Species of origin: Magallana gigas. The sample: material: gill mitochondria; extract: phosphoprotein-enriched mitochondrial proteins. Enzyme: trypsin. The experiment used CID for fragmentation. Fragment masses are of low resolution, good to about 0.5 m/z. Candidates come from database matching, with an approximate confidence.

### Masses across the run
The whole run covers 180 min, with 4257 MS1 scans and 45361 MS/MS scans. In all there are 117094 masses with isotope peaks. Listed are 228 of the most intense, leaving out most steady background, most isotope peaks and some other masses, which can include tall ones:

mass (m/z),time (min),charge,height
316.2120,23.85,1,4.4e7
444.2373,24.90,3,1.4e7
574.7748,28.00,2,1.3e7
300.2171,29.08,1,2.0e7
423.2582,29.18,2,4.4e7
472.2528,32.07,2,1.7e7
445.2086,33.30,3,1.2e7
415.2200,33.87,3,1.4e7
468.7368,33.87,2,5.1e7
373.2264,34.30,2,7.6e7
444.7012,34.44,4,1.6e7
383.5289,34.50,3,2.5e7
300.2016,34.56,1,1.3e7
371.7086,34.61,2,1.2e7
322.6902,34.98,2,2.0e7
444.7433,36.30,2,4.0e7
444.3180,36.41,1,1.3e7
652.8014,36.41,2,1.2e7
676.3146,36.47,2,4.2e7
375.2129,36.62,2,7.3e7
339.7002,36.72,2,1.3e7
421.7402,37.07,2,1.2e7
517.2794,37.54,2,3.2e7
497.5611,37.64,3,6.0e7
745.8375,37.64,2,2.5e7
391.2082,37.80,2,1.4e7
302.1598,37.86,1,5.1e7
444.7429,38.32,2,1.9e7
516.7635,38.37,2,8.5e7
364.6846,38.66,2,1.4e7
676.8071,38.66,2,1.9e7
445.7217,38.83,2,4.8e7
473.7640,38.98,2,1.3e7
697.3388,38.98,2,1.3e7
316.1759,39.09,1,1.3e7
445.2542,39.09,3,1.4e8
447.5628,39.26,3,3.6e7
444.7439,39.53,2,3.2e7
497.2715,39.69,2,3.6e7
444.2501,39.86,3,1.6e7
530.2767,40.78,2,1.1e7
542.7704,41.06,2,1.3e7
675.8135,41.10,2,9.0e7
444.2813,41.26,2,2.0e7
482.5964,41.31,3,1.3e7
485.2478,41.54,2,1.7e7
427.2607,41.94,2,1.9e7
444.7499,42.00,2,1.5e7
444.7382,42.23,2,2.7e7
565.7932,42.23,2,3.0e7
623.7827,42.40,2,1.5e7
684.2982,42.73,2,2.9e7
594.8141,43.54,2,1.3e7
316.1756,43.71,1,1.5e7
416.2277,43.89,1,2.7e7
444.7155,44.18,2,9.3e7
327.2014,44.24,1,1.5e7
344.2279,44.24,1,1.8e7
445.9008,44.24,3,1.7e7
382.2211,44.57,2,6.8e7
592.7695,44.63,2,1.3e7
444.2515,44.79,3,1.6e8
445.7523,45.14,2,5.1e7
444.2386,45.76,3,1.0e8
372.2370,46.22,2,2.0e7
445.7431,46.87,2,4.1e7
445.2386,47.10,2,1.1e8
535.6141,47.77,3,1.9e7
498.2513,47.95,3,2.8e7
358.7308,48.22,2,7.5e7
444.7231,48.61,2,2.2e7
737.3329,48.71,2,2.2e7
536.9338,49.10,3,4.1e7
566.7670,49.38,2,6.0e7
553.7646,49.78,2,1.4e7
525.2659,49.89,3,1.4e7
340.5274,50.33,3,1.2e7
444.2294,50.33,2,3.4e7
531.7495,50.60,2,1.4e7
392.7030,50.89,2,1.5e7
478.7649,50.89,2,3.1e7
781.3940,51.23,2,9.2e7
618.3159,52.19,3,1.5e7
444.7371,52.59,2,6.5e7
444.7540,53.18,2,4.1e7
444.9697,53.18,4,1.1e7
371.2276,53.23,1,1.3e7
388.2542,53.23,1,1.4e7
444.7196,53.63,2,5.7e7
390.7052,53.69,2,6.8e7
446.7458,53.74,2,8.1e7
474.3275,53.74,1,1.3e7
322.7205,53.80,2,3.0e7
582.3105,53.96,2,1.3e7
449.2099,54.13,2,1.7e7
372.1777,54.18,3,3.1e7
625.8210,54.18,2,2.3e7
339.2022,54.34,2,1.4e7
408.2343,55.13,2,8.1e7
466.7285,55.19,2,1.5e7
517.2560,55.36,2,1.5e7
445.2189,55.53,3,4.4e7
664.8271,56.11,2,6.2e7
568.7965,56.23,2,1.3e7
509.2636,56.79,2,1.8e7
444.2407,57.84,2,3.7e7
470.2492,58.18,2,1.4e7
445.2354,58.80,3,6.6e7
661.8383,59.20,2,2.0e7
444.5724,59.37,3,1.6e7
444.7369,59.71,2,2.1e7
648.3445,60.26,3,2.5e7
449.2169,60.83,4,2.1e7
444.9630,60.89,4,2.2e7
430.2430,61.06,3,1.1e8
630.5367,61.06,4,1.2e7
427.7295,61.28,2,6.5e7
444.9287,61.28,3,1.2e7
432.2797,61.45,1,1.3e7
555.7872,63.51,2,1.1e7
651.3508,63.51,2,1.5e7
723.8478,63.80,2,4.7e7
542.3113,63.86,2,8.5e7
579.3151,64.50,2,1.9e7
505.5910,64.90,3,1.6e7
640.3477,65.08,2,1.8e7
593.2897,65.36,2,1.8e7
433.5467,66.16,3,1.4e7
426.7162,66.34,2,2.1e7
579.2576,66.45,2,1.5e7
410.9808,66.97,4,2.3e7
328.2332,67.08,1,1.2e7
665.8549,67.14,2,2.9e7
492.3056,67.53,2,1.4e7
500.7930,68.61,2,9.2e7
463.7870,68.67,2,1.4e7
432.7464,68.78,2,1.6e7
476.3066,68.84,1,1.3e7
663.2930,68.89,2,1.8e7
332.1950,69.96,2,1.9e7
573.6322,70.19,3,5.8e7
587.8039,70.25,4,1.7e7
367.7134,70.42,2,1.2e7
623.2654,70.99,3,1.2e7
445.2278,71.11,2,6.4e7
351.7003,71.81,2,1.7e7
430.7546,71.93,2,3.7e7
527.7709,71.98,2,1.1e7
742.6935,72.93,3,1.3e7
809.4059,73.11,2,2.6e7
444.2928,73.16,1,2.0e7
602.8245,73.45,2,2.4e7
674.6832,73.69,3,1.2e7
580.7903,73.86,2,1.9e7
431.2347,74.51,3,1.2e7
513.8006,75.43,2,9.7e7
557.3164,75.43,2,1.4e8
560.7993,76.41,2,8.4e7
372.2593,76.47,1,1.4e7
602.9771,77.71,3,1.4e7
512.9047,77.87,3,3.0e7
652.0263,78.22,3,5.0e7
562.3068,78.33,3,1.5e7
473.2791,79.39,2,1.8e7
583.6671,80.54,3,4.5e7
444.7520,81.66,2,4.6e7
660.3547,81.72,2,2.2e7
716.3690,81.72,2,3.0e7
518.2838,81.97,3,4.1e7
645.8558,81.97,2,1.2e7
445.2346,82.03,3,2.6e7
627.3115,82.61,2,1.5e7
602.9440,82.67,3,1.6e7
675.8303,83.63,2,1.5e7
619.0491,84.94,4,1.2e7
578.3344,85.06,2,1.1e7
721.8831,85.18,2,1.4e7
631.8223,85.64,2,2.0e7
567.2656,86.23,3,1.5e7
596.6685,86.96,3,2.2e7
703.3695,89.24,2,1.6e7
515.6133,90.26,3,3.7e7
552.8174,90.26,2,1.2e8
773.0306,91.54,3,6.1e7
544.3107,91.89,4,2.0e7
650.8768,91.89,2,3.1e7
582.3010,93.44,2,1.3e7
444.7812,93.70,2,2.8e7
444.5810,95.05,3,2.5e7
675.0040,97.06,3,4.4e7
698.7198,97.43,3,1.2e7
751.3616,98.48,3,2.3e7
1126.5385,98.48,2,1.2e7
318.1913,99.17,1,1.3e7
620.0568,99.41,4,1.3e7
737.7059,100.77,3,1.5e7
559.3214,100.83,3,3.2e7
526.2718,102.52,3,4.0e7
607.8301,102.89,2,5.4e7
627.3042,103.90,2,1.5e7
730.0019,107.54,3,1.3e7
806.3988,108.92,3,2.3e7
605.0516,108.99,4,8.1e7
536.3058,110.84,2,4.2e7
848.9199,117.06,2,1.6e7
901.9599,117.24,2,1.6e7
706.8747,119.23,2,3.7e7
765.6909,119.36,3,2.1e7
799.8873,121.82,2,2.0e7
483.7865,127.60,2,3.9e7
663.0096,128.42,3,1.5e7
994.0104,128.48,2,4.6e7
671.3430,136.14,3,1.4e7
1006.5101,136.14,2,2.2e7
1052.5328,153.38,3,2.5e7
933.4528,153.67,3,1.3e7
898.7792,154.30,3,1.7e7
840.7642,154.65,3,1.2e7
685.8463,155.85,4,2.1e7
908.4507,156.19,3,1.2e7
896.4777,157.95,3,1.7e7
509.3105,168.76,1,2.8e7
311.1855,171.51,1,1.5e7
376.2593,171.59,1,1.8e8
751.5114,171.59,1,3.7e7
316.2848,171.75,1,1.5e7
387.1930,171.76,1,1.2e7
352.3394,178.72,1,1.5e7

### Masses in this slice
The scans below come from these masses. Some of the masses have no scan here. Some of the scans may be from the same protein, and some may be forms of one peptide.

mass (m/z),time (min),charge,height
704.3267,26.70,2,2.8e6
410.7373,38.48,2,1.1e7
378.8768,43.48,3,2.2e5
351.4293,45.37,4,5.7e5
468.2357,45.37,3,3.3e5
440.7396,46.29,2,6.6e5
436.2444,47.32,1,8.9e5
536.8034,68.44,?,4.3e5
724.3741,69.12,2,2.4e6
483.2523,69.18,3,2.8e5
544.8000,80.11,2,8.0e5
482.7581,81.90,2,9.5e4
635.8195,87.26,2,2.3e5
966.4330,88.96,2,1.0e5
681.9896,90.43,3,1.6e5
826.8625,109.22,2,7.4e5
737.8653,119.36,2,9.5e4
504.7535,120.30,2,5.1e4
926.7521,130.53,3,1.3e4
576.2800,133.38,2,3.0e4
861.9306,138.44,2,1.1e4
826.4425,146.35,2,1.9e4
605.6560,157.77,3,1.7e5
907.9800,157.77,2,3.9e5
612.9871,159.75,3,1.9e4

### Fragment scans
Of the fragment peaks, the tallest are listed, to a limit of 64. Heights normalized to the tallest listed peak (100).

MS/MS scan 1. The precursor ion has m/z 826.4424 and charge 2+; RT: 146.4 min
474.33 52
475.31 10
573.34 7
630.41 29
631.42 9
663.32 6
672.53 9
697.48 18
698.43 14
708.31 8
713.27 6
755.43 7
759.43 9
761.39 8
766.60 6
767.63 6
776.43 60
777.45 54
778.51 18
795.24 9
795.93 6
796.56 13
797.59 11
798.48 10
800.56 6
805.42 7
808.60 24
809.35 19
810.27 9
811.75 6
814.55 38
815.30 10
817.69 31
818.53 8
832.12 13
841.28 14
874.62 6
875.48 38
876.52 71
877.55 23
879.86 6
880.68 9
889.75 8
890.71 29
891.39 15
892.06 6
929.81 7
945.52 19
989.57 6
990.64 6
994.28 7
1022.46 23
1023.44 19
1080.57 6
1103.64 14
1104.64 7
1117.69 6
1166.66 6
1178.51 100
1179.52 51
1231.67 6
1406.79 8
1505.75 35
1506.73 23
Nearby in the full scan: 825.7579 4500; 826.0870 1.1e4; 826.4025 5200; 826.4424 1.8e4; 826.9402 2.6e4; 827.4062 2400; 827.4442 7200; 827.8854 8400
Annotated peaks: [(474.33, "y4"), (573.34, "y5 +V"), (630.41, "y6 +G"), (777.45, "y7 +F"), (876.52, "y8 +V"), (989.57, "y9 +I"), (1103.64, "y10 +N"), (1231.67, "y11 +Q"), (663.32, "b5"), (776.43, "b6 +I"), (875.48, "b7 +V"), (1022.46, "b8 +F"), (1178.51, "b10 +GV"), (1406.79, "b12 +DL"), (1505.75, "b13 +V"), (759.43, "b6-NH3 or y7-H2O"), (817.69, "precursor-H2O 2+"), (475.31, "y4 iso1"), (631.42, "y6 iso1"), (778.51, "y7 iso1"), (877.55, "y8 iso1"), (1023.44, "b8 iso1"), (1104.64, "y10 iso1"), (1179.52, "b10 iso1"), (1506.73, "b13 iso1")]
Proposed sequence: (+42.01)-TNYQNIVFGVDLVK
Confidence in the match: probable
Protein: Glycine-rich domain-containing protein 1 (CGI_10000334, K1QZR8, Magallana gigas)

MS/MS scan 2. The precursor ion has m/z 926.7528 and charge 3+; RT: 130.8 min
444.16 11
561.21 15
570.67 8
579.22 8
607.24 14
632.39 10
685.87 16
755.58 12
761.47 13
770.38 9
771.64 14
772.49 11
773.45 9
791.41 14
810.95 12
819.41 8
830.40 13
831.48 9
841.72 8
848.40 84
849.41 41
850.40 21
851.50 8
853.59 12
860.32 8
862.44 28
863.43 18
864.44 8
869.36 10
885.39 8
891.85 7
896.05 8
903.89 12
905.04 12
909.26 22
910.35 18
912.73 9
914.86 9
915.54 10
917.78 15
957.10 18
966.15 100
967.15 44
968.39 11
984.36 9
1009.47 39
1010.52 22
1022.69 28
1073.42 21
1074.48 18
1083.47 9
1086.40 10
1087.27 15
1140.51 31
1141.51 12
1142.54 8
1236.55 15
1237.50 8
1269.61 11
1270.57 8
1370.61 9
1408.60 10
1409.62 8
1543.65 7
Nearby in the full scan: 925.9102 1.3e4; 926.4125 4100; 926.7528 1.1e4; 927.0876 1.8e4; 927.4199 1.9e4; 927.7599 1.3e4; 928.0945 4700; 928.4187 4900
Annotated peaks: [(632.39, "y5"), (761.47, "y6 +E"), (862.44, "y7 +T"), (1009.47, "y8 +F"), (1140.51, "y9 +M"), (1269.61, "y10 +E"), (1370.61, "y11 +T"), (685.87, "y11 2+"), (853.59, "y14 2+ +YGD"), (966.15, "y17 2+ +PGA"), (1022.69, "y18 2+ +I"), (1086.40, "y19 2+ +K"), (444.16, "b4"), (607.24, "b5 +Y"), (848.40, "b7 +KI"), (1073.42, "b10 +PGA"), (1236.55, "b11 +Y"), (1408.60, "b13 +GD"), (755.58, "b14 2+ +T"), (885.39, "b16 2+ +EM"), (957.10, "y17-H2O 2+"), (830.40, "b7-H2O"), (984.36, "b9-H2O"), (810.95, "b15-H2O 2+"), (579.22, "a5"), (831.48, "b7-H2O iso1"), (849.41, "b7 iso1"), (863.43, "y7 iso1"), (1010.52, "y8 iso1"), (1074.48, "b10 iso1"), (1141.51, "y9 iso1"), (1237.50, "b11 iso1"), (1270.57, "y10 iso1"), (1409.62, "b13 iso1")]
Proposed sequence: C(+39.99)WGGYKIPGAYGDTEMFTEEDIKK
Confidence in the match: favoured
Protein: Uncharacterized protein (A0A8W8KNR0, Magallana gigas), if the peptide is right

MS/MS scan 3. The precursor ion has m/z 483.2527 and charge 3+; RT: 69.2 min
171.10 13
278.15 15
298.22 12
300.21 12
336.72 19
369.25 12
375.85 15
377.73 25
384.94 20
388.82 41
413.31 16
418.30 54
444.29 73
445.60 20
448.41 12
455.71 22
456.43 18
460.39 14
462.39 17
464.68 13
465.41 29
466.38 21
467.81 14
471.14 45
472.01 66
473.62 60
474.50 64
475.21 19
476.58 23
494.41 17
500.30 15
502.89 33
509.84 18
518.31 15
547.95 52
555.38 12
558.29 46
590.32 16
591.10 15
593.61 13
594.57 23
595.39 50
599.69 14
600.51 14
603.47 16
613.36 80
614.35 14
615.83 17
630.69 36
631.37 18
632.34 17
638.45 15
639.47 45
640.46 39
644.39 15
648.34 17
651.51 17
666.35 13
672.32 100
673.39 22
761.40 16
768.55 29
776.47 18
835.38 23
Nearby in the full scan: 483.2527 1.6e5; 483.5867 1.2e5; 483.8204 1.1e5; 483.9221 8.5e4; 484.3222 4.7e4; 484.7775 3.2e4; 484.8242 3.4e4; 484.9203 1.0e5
Annotated peaks: [(444.29, "y4"), (558.29, "y5 +N"), (672.32, "y6 +N"), (336.72, "y6 2+"), (835.38, "y7 +Y"), (418.30, "y7 2+"), (474.50, "y8 2+ +L"), (518.31, "y9 2+ +S"), (639.47, "y11 2+ +EI"), (171.10, "b2 +VA"), (300.21, "b3 +E"), (413.31, "b4 +I"), (500.30, "b5 +S"), (613.36, "b6 +L"), (776.47, "b7 +Y"), (388.82, "b7 2+"), (502.89, "b9 2+ +NN"), (615.83, "b11 2+ +PE"), (651.51, "b12 2+ +A"), (614.35, "b6 iso1"), (673.39, "y6 iso1")]
Proposed sequence: VAEISLYNNPEAK
Confidence in the match: secure
Protein: MICOS complex subunit (A0A8W8L7J2, Magallana gigas)

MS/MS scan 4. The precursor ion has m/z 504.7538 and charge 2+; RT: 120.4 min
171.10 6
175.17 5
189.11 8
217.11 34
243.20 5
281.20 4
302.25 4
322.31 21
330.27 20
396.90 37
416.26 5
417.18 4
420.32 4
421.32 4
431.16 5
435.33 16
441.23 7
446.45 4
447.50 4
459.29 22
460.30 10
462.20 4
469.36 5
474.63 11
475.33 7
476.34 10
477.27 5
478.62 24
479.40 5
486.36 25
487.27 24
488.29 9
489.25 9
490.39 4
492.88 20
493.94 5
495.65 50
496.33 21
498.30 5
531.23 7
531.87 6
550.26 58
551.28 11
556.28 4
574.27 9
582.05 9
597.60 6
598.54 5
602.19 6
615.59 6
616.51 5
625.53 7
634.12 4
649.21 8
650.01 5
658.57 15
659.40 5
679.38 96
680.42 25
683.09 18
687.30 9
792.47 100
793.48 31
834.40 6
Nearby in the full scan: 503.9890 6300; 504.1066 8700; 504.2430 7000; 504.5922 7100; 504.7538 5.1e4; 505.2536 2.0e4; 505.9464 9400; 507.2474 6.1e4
Annotated peaks: [(175.17, "y1 +R"), (322.31, "y2 +F"), (435.33, "y3 +L"), (550.26, "y4 +D"), (679.38, "y5 +E"), (792.47, "y6 +I"), (396.90, "y6 2+"), (217.11, "b2 +TD"), (330.27, "b3 +I"), (459.29, "b4 +E"), (574.27, "b5 +D"), (687.30, "b6 +L"), (834.40, "b7 +F"), (441.23, "b4-H2O"), (556.28, "b5-H2O"), (189.11, "a2"), (302.25, "a3"), (495.65, "precursor-H2O 2+"), (551.28, "y4 iso1"), (680.42, "y5 iso1"), (793.48, "y6 iso1")]
Proposed sequence: TDIEDLFR
Confidence in the match: secure
Protein: 1-phosphatidylinositol 4,5-bisphosphate phosphodiesterase (A0A8W8I2P3, Magallana gigas)

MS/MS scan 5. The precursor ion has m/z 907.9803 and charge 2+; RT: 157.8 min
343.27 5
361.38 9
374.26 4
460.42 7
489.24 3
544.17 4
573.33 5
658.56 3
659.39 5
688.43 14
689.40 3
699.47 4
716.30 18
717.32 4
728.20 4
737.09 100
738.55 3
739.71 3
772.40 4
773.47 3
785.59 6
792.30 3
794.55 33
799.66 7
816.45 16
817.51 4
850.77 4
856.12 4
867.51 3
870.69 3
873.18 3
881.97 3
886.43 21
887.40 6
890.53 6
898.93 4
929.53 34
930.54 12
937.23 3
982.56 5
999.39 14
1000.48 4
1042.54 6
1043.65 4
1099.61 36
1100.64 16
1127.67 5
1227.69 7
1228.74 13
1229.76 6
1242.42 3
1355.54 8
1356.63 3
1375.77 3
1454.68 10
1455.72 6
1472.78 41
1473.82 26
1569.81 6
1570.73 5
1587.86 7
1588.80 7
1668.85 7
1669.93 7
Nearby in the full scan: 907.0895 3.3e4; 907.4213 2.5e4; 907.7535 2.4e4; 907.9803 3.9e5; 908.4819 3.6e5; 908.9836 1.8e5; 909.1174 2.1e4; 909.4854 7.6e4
Annotated peaks: [(361.38, "y3 +DVK"), (460.42, "y4 +V"), (573.33, "y5 +I"), (688.43, "y6 +D"), (816.45, "y7 +Q"), (929.53, "y8 +I"), (1042.54, "y9 +I"), (1099.61, "y10 +G"), (1228.74, "y11 +E"), (1375.77, "y12 +F"), (1472.78, "y13 +P"), (737.09, "y13 2+"), (1587.86, "y14 +D"), (794.55, "y14 2+"), (716.30, "b6"), (886.43, "b8 +GI"), (999.39, "b9 +I"), (1127.67, "b10 +Q"), (1355.54, "b12 +DI"), (1454.68, "b13 +V"), (1668.85, "b15 +DV"), (982.56, "b9-NH3"), (898.93, "precursor-H2O 2+"), (689.40, "y6 iso1"), (717.32, "b6 iso1"), (817.51, "y7 iso1"), (887.40, "b8 iso1"), (930.54, "y8 iso1"), (1000.48, "b9 iso1"), (1043.65, "y9 iso1"), (1100.64, "y10 iso1"), (1229.76, "y11 iso1"), (1356.63, "b12 iso1"), (1473.82, "y13 iso1"), (1588.80, "y14 iso1"), (1669.93, "b15 iso1")]
Proposed sequence: NLDPFEGIIQDIVDVK
Confidence in the match: secure
Protein: Uncharacterized protein (A0A8W8MYR2, Magallana gigas)

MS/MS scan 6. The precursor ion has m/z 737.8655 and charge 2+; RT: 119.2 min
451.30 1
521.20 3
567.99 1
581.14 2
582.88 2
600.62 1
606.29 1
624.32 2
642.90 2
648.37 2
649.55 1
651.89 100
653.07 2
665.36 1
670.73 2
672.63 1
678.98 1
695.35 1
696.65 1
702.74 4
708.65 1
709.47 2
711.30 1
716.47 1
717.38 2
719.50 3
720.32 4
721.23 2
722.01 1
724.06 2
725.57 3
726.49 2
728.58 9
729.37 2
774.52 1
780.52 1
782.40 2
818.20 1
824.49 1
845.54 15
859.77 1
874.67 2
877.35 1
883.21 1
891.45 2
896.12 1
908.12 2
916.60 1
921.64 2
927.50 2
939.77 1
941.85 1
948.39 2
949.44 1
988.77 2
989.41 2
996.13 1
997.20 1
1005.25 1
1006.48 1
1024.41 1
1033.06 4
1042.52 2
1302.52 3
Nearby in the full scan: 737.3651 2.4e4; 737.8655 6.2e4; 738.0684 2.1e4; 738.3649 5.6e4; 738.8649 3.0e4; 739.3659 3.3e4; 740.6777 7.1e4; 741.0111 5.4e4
Annotated peaks: [(927.50, "y7"), (1302.52, "y10 +PYD"), (651.89, "y10 2+"), (728.58, "precursor-H2O 2+")]
Proposed sequence: TAPYDFESLYIR
Confidence in the match: probable
Protein: Uncharacterized protein (A0A8W8MYR2, Magallana gigas)

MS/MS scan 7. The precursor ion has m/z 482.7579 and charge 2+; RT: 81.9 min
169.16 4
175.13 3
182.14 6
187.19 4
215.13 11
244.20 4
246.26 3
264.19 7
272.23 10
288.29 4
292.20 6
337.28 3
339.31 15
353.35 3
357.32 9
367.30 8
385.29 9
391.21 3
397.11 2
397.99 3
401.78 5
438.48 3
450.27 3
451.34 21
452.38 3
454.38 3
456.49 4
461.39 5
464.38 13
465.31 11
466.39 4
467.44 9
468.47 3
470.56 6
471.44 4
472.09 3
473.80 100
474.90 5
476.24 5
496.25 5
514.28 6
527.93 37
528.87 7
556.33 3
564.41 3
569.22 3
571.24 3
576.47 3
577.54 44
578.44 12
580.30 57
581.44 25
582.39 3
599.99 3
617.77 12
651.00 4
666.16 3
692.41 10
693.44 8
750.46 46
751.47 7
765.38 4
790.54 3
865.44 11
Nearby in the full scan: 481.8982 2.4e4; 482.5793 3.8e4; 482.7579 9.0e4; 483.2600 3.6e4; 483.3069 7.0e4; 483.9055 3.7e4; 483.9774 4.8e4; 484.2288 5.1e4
Annotated peaks: [(175.13, "y1 +R"), (288.29, "y2 +L"), (451.34, "y3 +Y"), (580.30, "y4 +E"), (750.46, "y6 +GL"), (865.44, "y7 +D"), (215.13, "b2 +VD"), (272.23, "b3 +G"), (385.29, "b4 +L"), (514.28, "b5 +E"), (790.54, "b7 +YL"), (496.25, "b5-H2O"), (187.19, "a2"), (244.20, "a3"), (473.80, "precursor-H2O 2+"), (452.38, "y3 iso1"), (581.44, "y4 iso1"), (751.47, "y6 iso1")]
Proposed sequence: VDGLEYLR
Confidence in the match: secure
Protein: Glycine-rich domain-containing protein 1 (CGI_10000334, K1QZR8, Magallana gigas)

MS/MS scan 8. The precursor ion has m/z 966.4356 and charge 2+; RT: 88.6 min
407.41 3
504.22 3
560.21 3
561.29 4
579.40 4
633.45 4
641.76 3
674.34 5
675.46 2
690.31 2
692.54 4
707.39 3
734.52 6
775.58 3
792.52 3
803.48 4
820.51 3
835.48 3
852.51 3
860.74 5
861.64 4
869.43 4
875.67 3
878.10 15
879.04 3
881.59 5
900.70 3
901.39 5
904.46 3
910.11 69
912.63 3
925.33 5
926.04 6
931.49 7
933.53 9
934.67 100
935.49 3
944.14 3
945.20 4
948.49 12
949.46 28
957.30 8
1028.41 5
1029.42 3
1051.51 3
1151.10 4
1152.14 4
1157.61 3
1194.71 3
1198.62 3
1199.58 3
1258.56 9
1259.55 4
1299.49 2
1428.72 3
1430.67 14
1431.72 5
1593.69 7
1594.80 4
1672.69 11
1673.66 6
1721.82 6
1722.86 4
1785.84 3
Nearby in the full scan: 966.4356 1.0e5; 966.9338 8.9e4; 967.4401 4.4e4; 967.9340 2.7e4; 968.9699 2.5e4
Annotated peaks: [(504.22, "y4"), (633.45, "y5 +E"), (734.52, "y6 +T"), (881.59, "y7 +F"), (1028.41, "y8 +M(+15.99)"), (1157.61, "y9 +E"), (579.40, "y9 2+"), (1258.56, "y10 +T"), (1430.67, "y12 +GD"), (1593.69, "y13 +Y"), (1721.82, "y15 +GA"), (910.11, "y16 2+ +P"), (674.34, "b7"), (775.58, "b8 +T"), (904.46, "b9 +E"), (1051.51, "b10 +M(+15.99)"), (1198.62, "b11 +F"), (1299.49, "b12 +T"), (1428.72, "b13 +E"), (1672.69, "b15 +ED"), (1785.84, "b16 +I"), (675.46, "b7 iso1"), (1029.42, "y8 iso1"), (1199.58, "b11 iso1"), (1259.55, "y10 iso1"), (1431.72, "y12 iso1"), (1594.80, "y13 iso1"), (1673.66, "b15 iso1"), (1722.86, "y15 iso1")]
Proposed sequence: IPGAYGDTEM(+15.99)FTEEDIK
Confidence in the match: secure
Protein: Uncharacterized protein (A0A8W8KNR0, Magallana gigas)

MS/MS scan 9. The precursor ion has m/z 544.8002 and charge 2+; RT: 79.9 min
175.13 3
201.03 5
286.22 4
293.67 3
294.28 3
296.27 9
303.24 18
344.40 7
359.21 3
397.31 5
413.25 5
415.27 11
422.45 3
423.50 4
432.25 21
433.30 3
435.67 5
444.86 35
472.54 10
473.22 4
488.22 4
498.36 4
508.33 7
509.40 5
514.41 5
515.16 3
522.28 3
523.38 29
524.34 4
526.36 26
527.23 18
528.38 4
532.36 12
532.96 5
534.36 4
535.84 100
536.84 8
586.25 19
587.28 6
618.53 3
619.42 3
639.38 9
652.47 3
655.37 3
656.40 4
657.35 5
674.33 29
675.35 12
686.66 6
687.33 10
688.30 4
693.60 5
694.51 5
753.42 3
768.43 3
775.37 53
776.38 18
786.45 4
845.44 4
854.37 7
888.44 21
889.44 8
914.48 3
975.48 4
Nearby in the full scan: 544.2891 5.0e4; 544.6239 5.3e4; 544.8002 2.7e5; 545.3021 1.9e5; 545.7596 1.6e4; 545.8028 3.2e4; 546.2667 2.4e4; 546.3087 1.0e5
Annotated peaks: [(175.13, "y1 +R"), (303.24, "y2 +Q"), (432.25, "y3 +E"), (674.33, "y5 +EL"), (775.37, "y6 +T"), (888.44, "y7 +I"), (444.86, "y7 2+"), (975.48, "y8 +S"), (488.22, "y8 2+"), (201.03, "b2 +LS"), (415.27, "b4 +IT"), (786.45, "b7 +ELE"), (914.48, "b8 +Q"), (656.40, "y5-H2O"), (296.27, "b3-H2O"), (397.31, "b4-H2O"), (526.36, "b5-H2O"), (639.38, "b6-H2O"), (768.43, "b7-H2O"), (535.84, "precursor-H2O 2+"), (433.30, "y3 iso1"), (675.35, "y5 iso1"), (776.38, "y6 iso1"), (889.44, "y7 iso1")]
Proposed sequence: LSITELEQR
Confidence in the match: secure
Protein: fatty acid amide hydrolase (A0A8W8MS98, Magallana gigas)

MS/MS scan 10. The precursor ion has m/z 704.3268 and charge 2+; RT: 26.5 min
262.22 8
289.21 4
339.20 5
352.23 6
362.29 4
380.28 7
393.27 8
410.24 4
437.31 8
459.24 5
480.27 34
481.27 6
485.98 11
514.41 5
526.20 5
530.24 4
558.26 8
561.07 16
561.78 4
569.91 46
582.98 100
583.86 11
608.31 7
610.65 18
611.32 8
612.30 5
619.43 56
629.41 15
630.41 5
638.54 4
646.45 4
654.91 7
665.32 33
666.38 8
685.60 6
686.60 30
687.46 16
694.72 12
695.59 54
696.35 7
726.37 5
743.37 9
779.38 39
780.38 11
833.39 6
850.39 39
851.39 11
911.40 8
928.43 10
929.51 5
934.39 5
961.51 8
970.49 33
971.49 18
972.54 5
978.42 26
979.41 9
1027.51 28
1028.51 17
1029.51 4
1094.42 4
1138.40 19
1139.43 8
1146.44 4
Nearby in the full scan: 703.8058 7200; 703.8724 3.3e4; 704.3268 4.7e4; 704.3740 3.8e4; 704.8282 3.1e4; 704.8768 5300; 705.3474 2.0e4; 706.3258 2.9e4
Annotated peaks: [(262.22, "y2 +SR"), (393.27, "y3 +M"), (480.27, "y4 +S"), (608.31, "y5 +Q"), (665.32, "y6 +G"), (779.38, "y7 +N"), (850.39, "y8 +A"), (978.42, "y9 +Q"), (1138.40, "y10 +C(+57.02)"), (569.91, "y10 2+"), (619.43, "y11 2+ +V"), (654.91, "y12 2+ +A"), (558.26, "b5"), (629.41, "b6 +A"), (743.37, "b7 +N"), (928.43, "b9 +GQ"), (1146.44, "b11 +SM"), (833.39, "y8-NH3"), (961.51, "y9-NH3"), (611.32, "b6-H2O"), (726.37, "b7-NH3"), (911.40, "b9-NH3"), (530.24, "a5"), (695.59, "precursor-H2O 2+"), (481.27, "y4 iso1"), (630.41, "b6 iso1"), (666.38, "y6 iso1"), (780.38, "y7 iso1"), (851.39, "y8 iso1"), (929.51, "b9 iso1"), (979.41, "y9 iso1"), (1139.43, "y10 iso1")]
Proposed sequence: VAVC(+57.02)QANGQSMSR
Confidence in the match: secure
Protein: Uncharacterized protein (A0A8W8KNR0, Magallana gigas)

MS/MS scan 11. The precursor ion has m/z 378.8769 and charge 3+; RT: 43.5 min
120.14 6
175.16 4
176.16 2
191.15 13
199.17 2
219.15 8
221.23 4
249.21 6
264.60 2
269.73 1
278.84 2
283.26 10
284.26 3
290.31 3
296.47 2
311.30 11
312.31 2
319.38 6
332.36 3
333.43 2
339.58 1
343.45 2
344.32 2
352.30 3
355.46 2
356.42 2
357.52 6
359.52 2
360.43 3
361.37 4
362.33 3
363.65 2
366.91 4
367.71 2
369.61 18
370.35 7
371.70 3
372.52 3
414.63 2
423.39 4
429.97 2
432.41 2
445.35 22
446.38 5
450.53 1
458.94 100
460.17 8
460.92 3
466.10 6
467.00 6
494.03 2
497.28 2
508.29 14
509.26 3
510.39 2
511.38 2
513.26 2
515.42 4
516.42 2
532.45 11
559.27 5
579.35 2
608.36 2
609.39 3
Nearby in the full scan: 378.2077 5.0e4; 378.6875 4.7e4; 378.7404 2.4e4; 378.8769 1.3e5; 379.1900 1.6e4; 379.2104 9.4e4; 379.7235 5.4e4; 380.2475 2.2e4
Annotated peaks: no ion series assigned
Proposed sequence: no peptide assigned

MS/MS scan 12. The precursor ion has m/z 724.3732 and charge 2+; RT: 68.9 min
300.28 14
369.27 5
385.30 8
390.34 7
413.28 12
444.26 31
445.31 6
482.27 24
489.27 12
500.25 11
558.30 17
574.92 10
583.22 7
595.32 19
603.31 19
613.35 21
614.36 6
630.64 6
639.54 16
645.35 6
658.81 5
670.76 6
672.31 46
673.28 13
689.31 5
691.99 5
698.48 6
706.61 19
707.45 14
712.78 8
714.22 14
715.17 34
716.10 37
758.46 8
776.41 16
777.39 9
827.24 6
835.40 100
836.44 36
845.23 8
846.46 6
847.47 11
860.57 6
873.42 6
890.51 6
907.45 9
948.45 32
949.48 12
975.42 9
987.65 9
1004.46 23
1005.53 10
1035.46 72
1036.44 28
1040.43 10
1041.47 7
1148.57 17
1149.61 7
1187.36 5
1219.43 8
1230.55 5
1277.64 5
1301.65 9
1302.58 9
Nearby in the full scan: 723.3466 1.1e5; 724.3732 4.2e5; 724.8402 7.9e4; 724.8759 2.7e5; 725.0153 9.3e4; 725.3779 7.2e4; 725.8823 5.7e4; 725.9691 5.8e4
The same neutral mass as scan 3, in a different charge state and at about the same time. Shared peaks include that scan's b5, b6, b7, y4, y5, y6, y7 and y11 2+.
Annotated peaks: [(444.26, "y4"), (558.30, "y5 +N"), (672.31, "y6 +N"), (835.40, "y7 +Y"), (948.45, "y8 +L"), (1035.46, "y9 +S"), (1148.57, "y10 +I"), (574.92, "y10 2+"), (1277.64, "y11 +E"), (639.54, "y11 2+"), (300.28, "b3 +VAE"), (413.28, "b4 +I"), (500.25, "b5 +S"), (613.35, "b6 +L"), (776.41, "b7 +Y"), (890.51, "b8 +N"), (1004.46, "b9 +N"), (1230.55, "b11 +PE"), (1301.65, "b12 +A"), (482.27, "b5-H2O"), (595.32, "b6-H2O"), (758.46, "b7-H2O"), (873.42, "b8-NH3"), (385.30, "a4"), (715.17, "precursor-H2O 2+"), (445.31, "y4 iso1"), (614.36, "b6 iso1"), (673.28, "y6 iso1"), (777.39, "b7 iso1"), (836.44, "y7 iso1"), (949.48, "y8 iso1"), (1005.53, "b9 iso1"), (1036.44, "y9 iso1"), (1149.61, "y10 iso1"), (1302.58, "b12 iso1")]
Proposed sequence: VAEISLYNNPEAK
Confidence in the match: secure
Protein: MICOS complex subunit (A0A8W8L7J2, Magallana gigas)

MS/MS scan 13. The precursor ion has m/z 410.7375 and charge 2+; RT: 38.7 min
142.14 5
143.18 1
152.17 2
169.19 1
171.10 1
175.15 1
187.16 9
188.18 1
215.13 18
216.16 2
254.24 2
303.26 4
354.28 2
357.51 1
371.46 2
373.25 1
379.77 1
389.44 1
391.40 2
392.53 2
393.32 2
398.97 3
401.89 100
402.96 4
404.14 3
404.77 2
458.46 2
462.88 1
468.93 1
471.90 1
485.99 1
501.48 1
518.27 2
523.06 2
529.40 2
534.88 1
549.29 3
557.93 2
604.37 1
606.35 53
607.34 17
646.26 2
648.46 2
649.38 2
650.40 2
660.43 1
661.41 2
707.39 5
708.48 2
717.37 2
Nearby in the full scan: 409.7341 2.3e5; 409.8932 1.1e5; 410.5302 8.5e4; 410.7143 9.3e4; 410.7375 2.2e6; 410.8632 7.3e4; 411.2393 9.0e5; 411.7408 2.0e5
Annotated peaks: [(303.26, "y2 +QR"), (549.29, "y4 +FV"), (606.35, "y5 +G"), (707.39, "y6 +T"), (354.28, "y6 2+"), (215.13, "b2 +LT"), (518.27, "b5 +GFV"), (254.24, "b3-H2O"), (187.16, "a2"), (401.89, "precursor-H2O 2+"), (607.34, "y5 iso1"), (708.48, "y6 iso1")]
Proposed sequence: LTGFVQR
Confidence in the match: secure
Protein: Uncharacterized protein (A0A8W8KNR0, Magallana gigas)

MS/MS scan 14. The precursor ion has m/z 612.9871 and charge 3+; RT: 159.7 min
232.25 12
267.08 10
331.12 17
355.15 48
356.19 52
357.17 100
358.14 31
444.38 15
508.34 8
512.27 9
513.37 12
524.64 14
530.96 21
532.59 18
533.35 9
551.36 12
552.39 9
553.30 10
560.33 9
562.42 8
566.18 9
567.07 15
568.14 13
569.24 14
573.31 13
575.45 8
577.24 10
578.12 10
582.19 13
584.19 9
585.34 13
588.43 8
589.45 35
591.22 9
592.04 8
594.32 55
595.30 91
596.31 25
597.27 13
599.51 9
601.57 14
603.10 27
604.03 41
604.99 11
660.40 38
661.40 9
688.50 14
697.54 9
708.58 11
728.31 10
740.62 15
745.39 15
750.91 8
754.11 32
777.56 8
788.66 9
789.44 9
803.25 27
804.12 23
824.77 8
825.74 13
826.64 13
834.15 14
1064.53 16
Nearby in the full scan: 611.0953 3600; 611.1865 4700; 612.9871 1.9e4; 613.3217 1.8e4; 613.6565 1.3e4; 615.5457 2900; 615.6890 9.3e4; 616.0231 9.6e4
Annotated peaks: [(232.25, "y2 +GR"), (331.12, "y3 +V"), (444.38, "y4 +L"), (573.31, "y5 +E"), (660.40, "y6 +S"), (834.15, "y14 2+"), (789.44, "b7"), (1064.53, "b9 +QF"), (589.45, "b10 2+ +L"), (697.54, "b12 2+ +SE"), (754.11, "b13 2+ +L"), (661.40, "y6 iso1")]
Proposed sequence: AVDDQFIQFLSELVGR
Confidence in the match: probable
Protein: Heat shock 70 kDa protein 12A (A0A8W8L6X8, Magallana gigas)

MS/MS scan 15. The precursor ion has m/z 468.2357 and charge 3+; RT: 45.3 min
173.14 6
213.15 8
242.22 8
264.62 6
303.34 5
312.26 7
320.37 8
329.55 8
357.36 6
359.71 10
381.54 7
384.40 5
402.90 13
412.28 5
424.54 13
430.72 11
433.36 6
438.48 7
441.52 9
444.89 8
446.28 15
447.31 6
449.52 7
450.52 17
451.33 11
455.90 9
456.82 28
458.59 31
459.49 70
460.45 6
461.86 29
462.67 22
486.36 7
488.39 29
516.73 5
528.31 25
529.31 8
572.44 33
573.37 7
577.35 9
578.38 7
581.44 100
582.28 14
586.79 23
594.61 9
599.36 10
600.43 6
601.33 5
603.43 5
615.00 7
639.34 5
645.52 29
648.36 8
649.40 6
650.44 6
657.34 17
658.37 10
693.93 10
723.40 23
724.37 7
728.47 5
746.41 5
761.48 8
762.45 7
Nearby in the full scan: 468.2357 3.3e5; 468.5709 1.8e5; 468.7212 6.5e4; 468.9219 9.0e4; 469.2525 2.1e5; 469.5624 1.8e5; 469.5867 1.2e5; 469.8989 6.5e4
Annotated peaks: [(312.26, "y2 +HR"), (528.31, "y4 +SE"), (657.34, "y5 +E"), (329.55, "y5 2+"), (402.90, "y6 2+ +F"), (459.49, "y7 2+ +I"), (516.73, "y8 2+ +D"), (581.44, "y9 2+ +E"), (645.52, "y10 2+ +K"), (430.72, "y10 3+"), (242.22, "b2 +LK"), (486.36, "b4 +ED"), (599.36, "b5 +I"), (746.41, "b6 +F"), (438.48, "b7 2+ +E"), (615.00, "b10 2+ +SEH"), (572.44, "y9-H2O 2+"), (529.31, "y4 iso1")]
Proposed sequence: LKEDIFESEHR
Confidence in the match: secure
Protein: Neurotransmitter-gated ion-channel ligand-binding domain-containing protein (A0A8W8IUX9, Magallana gigas)

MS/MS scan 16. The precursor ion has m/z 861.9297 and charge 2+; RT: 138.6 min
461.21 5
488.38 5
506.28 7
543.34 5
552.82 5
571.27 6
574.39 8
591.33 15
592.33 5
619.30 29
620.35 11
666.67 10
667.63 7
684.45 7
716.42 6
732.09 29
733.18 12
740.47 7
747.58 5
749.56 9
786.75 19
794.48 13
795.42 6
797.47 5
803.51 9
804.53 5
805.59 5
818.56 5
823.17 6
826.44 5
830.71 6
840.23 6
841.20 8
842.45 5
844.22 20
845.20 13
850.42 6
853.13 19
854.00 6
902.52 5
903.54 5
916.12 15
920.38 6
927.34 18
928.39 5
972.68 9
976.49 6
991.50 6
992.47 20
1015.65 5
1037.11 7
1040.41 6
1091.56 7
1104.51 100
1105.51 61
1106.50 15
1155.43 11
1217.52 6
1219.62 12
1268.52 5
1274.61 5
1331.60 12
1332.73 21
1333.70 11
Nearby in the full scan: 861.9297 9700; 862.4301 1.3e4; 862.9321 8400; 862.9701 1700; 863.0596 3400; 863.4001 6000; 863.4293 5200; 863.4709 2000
Annotated peaks: [(794.48, "y6"), (1104.51, "y9 +PNV"), (552.82, "y9 2+"), (1217.52, "y10 +L"), (1274.61, "y11 +G"), (1331.60, "y12 +G"), (666.67, "y12 2+"), (732.09, "y13 2+ +M"), (506.28, "b5"), (619.30, "b6 +L"), (716.42, "b7 +P"), (488.38, "b5-H2O"), (1155.43, "b11-H2O"), (591.33, "a6"), (853.13, "precursor-H2O 2+"), (620.35, "b6 iso1"), (795.42, "y6 iso1"), (1105.51, "y9 iso1")]
Proposed sequence: IFMGGLPNVDEDFLR
Confidence in the match: secure
Protein: Heterogeneous nuclear ribonucleoprotein 27C (CGI_10021635, K1RJG6, Magallana gigas)

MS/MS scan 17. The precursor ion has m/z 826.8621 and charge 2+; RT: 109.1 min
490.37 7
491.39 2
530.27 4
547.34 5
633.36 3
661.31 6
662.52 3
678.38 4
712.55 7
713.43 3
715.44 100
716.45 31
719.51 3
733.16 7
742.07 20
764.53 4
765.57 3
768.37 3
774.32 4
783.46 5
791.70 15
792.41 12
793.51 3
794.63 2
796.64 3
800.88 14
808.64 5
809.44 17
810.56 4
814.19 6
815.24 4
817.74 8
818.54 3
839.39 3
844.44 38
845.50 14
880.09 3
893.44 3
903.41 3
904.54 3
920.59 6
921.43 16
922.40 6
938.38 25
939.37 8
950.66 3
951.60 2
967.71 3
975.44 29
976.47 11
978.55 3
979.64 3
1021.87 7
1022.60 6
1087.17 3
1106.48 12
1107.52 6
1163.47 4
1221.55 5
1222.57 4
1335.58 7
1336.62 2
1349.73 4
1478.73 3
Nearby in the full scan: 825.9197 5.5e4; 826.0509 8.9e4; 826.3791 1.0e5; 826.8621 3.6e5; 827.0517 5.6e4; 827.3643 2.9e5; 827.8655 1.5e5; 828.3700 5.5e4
Annotated peaks: [(490.37, "y3 +WER"), (715.44, "y5 +PQ"), (844.44, "y6 +E"), (975.44, "y7 +M"), (1106.48, "y8 +M"), (1221.55, "y9 +D"), (1335.58, "y10 +N"), (742.07, "y11 2+ +F"), (547.34, "b5"), (678.38, "b6 +M"), (809.44, "b7 +M"), (938.38, "b8 +E"), (1163.47, "b10 +PQ"), (1349.73, "b11 +W"), (1478.73, "b12 +E"), (530.27, "b5-NH3"), (661.31, "b6-NH3"), (792.41, "b7-NH3"), (921.43, "b8-NH3"), (817.74, "precursor-H2O 2+"), (491.39, "y3 iso1"), (716.45, "y5 iso1"), (793.51, "b7-NH3 iso1"), (810.56, "b7 iso1"), (845.50, "y6 iso1"), (922.40, "b8-NH3 iso1"), (939.37, "b8 iso1"), (976.47, "y7 iso1"), (1107.52, "y8 iso1"), (1222.57, "y9 iso1"), (1336.62, "y10 iso1")]
Proposed sequence: VAFNDMMEPQWER
Confidence in the match: secure
Protein: MICOS complex subunit (A0A8W8L7J2, Magallana gigas)

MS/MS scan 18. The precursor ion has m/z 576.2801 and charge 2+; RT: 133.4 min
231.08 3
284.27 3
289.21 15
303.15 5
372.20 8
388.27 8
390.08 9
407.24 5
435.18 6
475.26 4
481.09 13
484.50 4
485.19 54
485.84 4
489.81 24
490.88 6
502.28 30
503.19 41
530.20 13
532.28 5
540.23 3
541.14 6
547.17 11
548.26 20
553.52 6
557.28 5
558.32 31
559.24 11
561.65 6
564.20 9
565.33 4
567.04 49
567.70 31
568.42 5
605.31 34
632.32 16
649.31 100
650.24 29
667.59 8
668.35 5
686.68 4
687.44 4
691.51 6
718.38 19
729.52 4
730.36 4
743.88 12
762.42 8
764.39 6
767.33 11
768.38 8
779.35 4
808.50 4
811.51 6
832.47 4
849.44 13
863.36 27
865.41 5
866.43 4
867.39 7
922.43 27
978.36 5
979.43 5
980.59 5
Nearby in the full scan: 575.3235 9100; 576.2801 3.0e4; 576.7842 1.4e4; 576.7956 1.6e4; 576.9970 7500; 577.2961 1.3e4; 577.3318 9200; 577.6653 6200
Annotated peaks: [(289.21, "y2 +NR"), (388.27, "y3 +V"), (502.28, "y4 +N"), (649.31, "y5 +F"), (762.42, "y6 +L"), (849.44, "y7 +S"), (489.81, "y8 2+ +E"), (303.15, "b2 +(+42.01)-ME"), (390.08, "b3 +S"), (503.19, "b4 +L"), (764.39, "b6 +FN"), (863.36, "b7 +V"), (832.47, "y7-NH3"), (372.20, "b3-H2O"), (485.19, "b4-H2O or y4-NH3"), (632.32, "y5-NH3 or b5-H2O"), (567.04, "precursor-H2O 2+")]
Proposed sequence: (+42.01)-MESLFNVNR
Confidence in the match: secure
Protein: Lipid droplet-regulating VLDL assembly factor AUP1 (A0A8W8IKZ9, Magallana gigas)

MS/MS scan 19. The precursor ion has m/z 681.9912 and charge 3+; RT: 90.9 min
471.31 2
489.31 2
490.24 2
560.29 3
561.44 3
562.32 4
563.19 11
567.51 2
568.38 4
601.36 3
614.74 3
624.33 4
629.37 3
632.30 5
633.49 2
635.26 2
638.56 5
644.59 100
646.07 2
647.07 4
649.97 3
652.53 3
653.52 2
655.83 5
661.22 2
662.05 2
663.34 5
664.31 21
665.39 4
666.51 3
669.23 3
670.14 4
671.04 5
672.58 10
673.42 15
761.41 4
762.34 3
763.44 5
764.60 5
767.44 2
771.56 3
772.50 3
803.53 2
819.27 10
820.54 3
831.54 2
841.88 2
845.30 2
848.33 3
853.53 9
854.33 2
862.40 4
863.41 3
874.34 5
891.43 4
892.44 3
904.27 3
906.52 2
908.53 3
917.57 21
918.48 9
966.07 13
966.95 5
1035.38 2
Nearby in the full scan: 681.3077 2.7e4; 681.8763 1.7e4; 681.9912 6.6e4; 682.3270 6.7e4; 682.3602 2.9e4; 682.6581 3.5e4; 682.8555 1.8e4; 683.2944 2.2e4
Annotated peaks: [(632.30, "y5"), (761.41, "y6 +E"), (862.40, "y7 +T"), (853.53, "y14 2+"), (917.57, "y16 2+ +GA"), (966.07, "y17 2+ +P"), (644.59, "y17 3+"), (904.27, "b9"), (1035.38, "b10 +M"), (633.49, "y5 iso1"), (863.41, "y7 iso1")]
Proposed sequence: IPGAYGDTEMFTEEDIKK
Confidence in the match: secure
Protein: Uncharacterized protein (A0A8W8KNR0, Magallana gigas)

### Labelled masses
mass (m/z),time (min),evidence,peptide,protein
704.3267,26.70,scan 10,VAVC(+57.02)QANGQSMSR,Uncharacterized protein (A0A8W8KNR0)
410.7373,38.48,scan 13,LTGFVQR,Uncharacterized protein (A0A8W8KNR0)
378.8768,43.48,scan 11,no label,-
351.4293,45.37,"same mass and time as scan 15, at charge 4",LKEDIFESEHR,Neurotransmitter-gated ion-channel ligand-binding domain-containing protein (A0A8W8IUX9)
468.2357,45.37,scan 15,LKEDIFESEHR,Neurotransmitter-gated ion-channel ligand-binding domain-containing protein (A0A8W8IUX9)
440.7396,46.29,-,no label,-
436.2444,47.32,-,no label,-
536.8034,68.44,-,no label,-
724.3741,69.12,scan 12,VAEISLYNNPEAK,MICOS complex subunit (A0A8W8L7J2)
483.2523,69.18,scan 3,VAEISLYNNPEAK,MICOS complex subunit (A0A8W8L7J2)
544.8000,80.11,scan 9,LSITELEQR,fatty acid amide hydrolase (A0A8W8MS98)
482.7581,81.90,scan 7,VDGLEYLR,Glycine-rich domain-containing protein 1 (K1QZR8)
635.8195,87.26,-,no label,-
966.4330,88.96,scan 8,IPGAYGDTEM(+15.99)FTEEDIK,Uncharacterized protein (A0A8W8KNR0)
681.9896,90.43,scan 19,IPGAYGDTEMFTEEDIKK,Uncharacterized protein (A0A8W8KNR0)
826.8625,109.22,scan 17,VAFNDMMEPQWER,MICOS complex subunit (A0A8W8L7J2)
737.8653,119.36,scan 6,TAPYDFESLYIR,Uncharacterized protein (A0A8W8MYR2)
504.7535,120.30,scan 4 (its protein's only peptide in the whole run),TDIEDLFR,"1-phosphatidylinositol 4,5-bisphosphate phosphodiesterase (A0A8W8I2P3) (rests on one peptide)"
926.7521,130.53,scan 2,C(+39.99)WGGYKIPGAYGDTEMFTEEDIKK (uncertain),"Uncharacterized protein (A0A8W8KNR0), if the peptide is right"
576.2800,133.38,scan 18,(+42.01)-MESLFNVNR,Lipid droplet-regulating VLDL assembly factor AUP1 (A0A8W8IKZ9)
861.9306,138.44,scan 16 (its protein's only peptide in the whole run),IFMGGLPNVDEDFLR,Heterogeneous nuclear ribonucleoprotein 27C (K1RJG6) (rests on one peptide)
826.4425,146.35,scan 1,(+42.01)-TNYQNIVFGVDLVK,Glycine-rich domain-containing protein 1 (K1QZR8)
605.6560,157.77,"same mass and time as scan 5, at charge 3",NLDPFEGIIQDIVDVK,Uncharacterized protein (A0A8W8MYR2)
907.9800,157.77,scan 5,NLDPFEGIIQDIVDVK,Uncharacterized protein (A0A8W8MYR2)
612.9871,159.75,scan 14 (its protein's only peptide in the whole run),AVDDQFIQFLSELVGR,Heat shock 70 kDa protein 12A (A0A8W8L6X8) (rests on one peptide)

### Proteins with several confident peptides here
- Scans 1 and 7: 2 peptides of Glycine-rich domain-containing protein 1 (CGI_10000334, K1QZR8, Magallana gigas). These scans cover residues 2-15 and 27-34 of its 808 residues.
- Scans 3, 12 and 17: 2 peptides of MICOS complex subunit (A0A8W8L7J2, Magallana gigas). These scans cover residues 48-60 and 82-94 of its 194 residues.
- Scans 5 and 6: 2 peptides of Uncharacterized protein (A0A8W8MYR2, Magallana gigas). These scans cover residues 82-93 and 205-220 of its 251 residues.
- Scans 8, 10, 13 and 19: 4 peptides of Uncharacterized protein (A0A8W8KNR0, Magallana gigas). These scans cover residues 5-11, 31-43 and 120-137 of its 146 residues. Scan 2 may belong here too.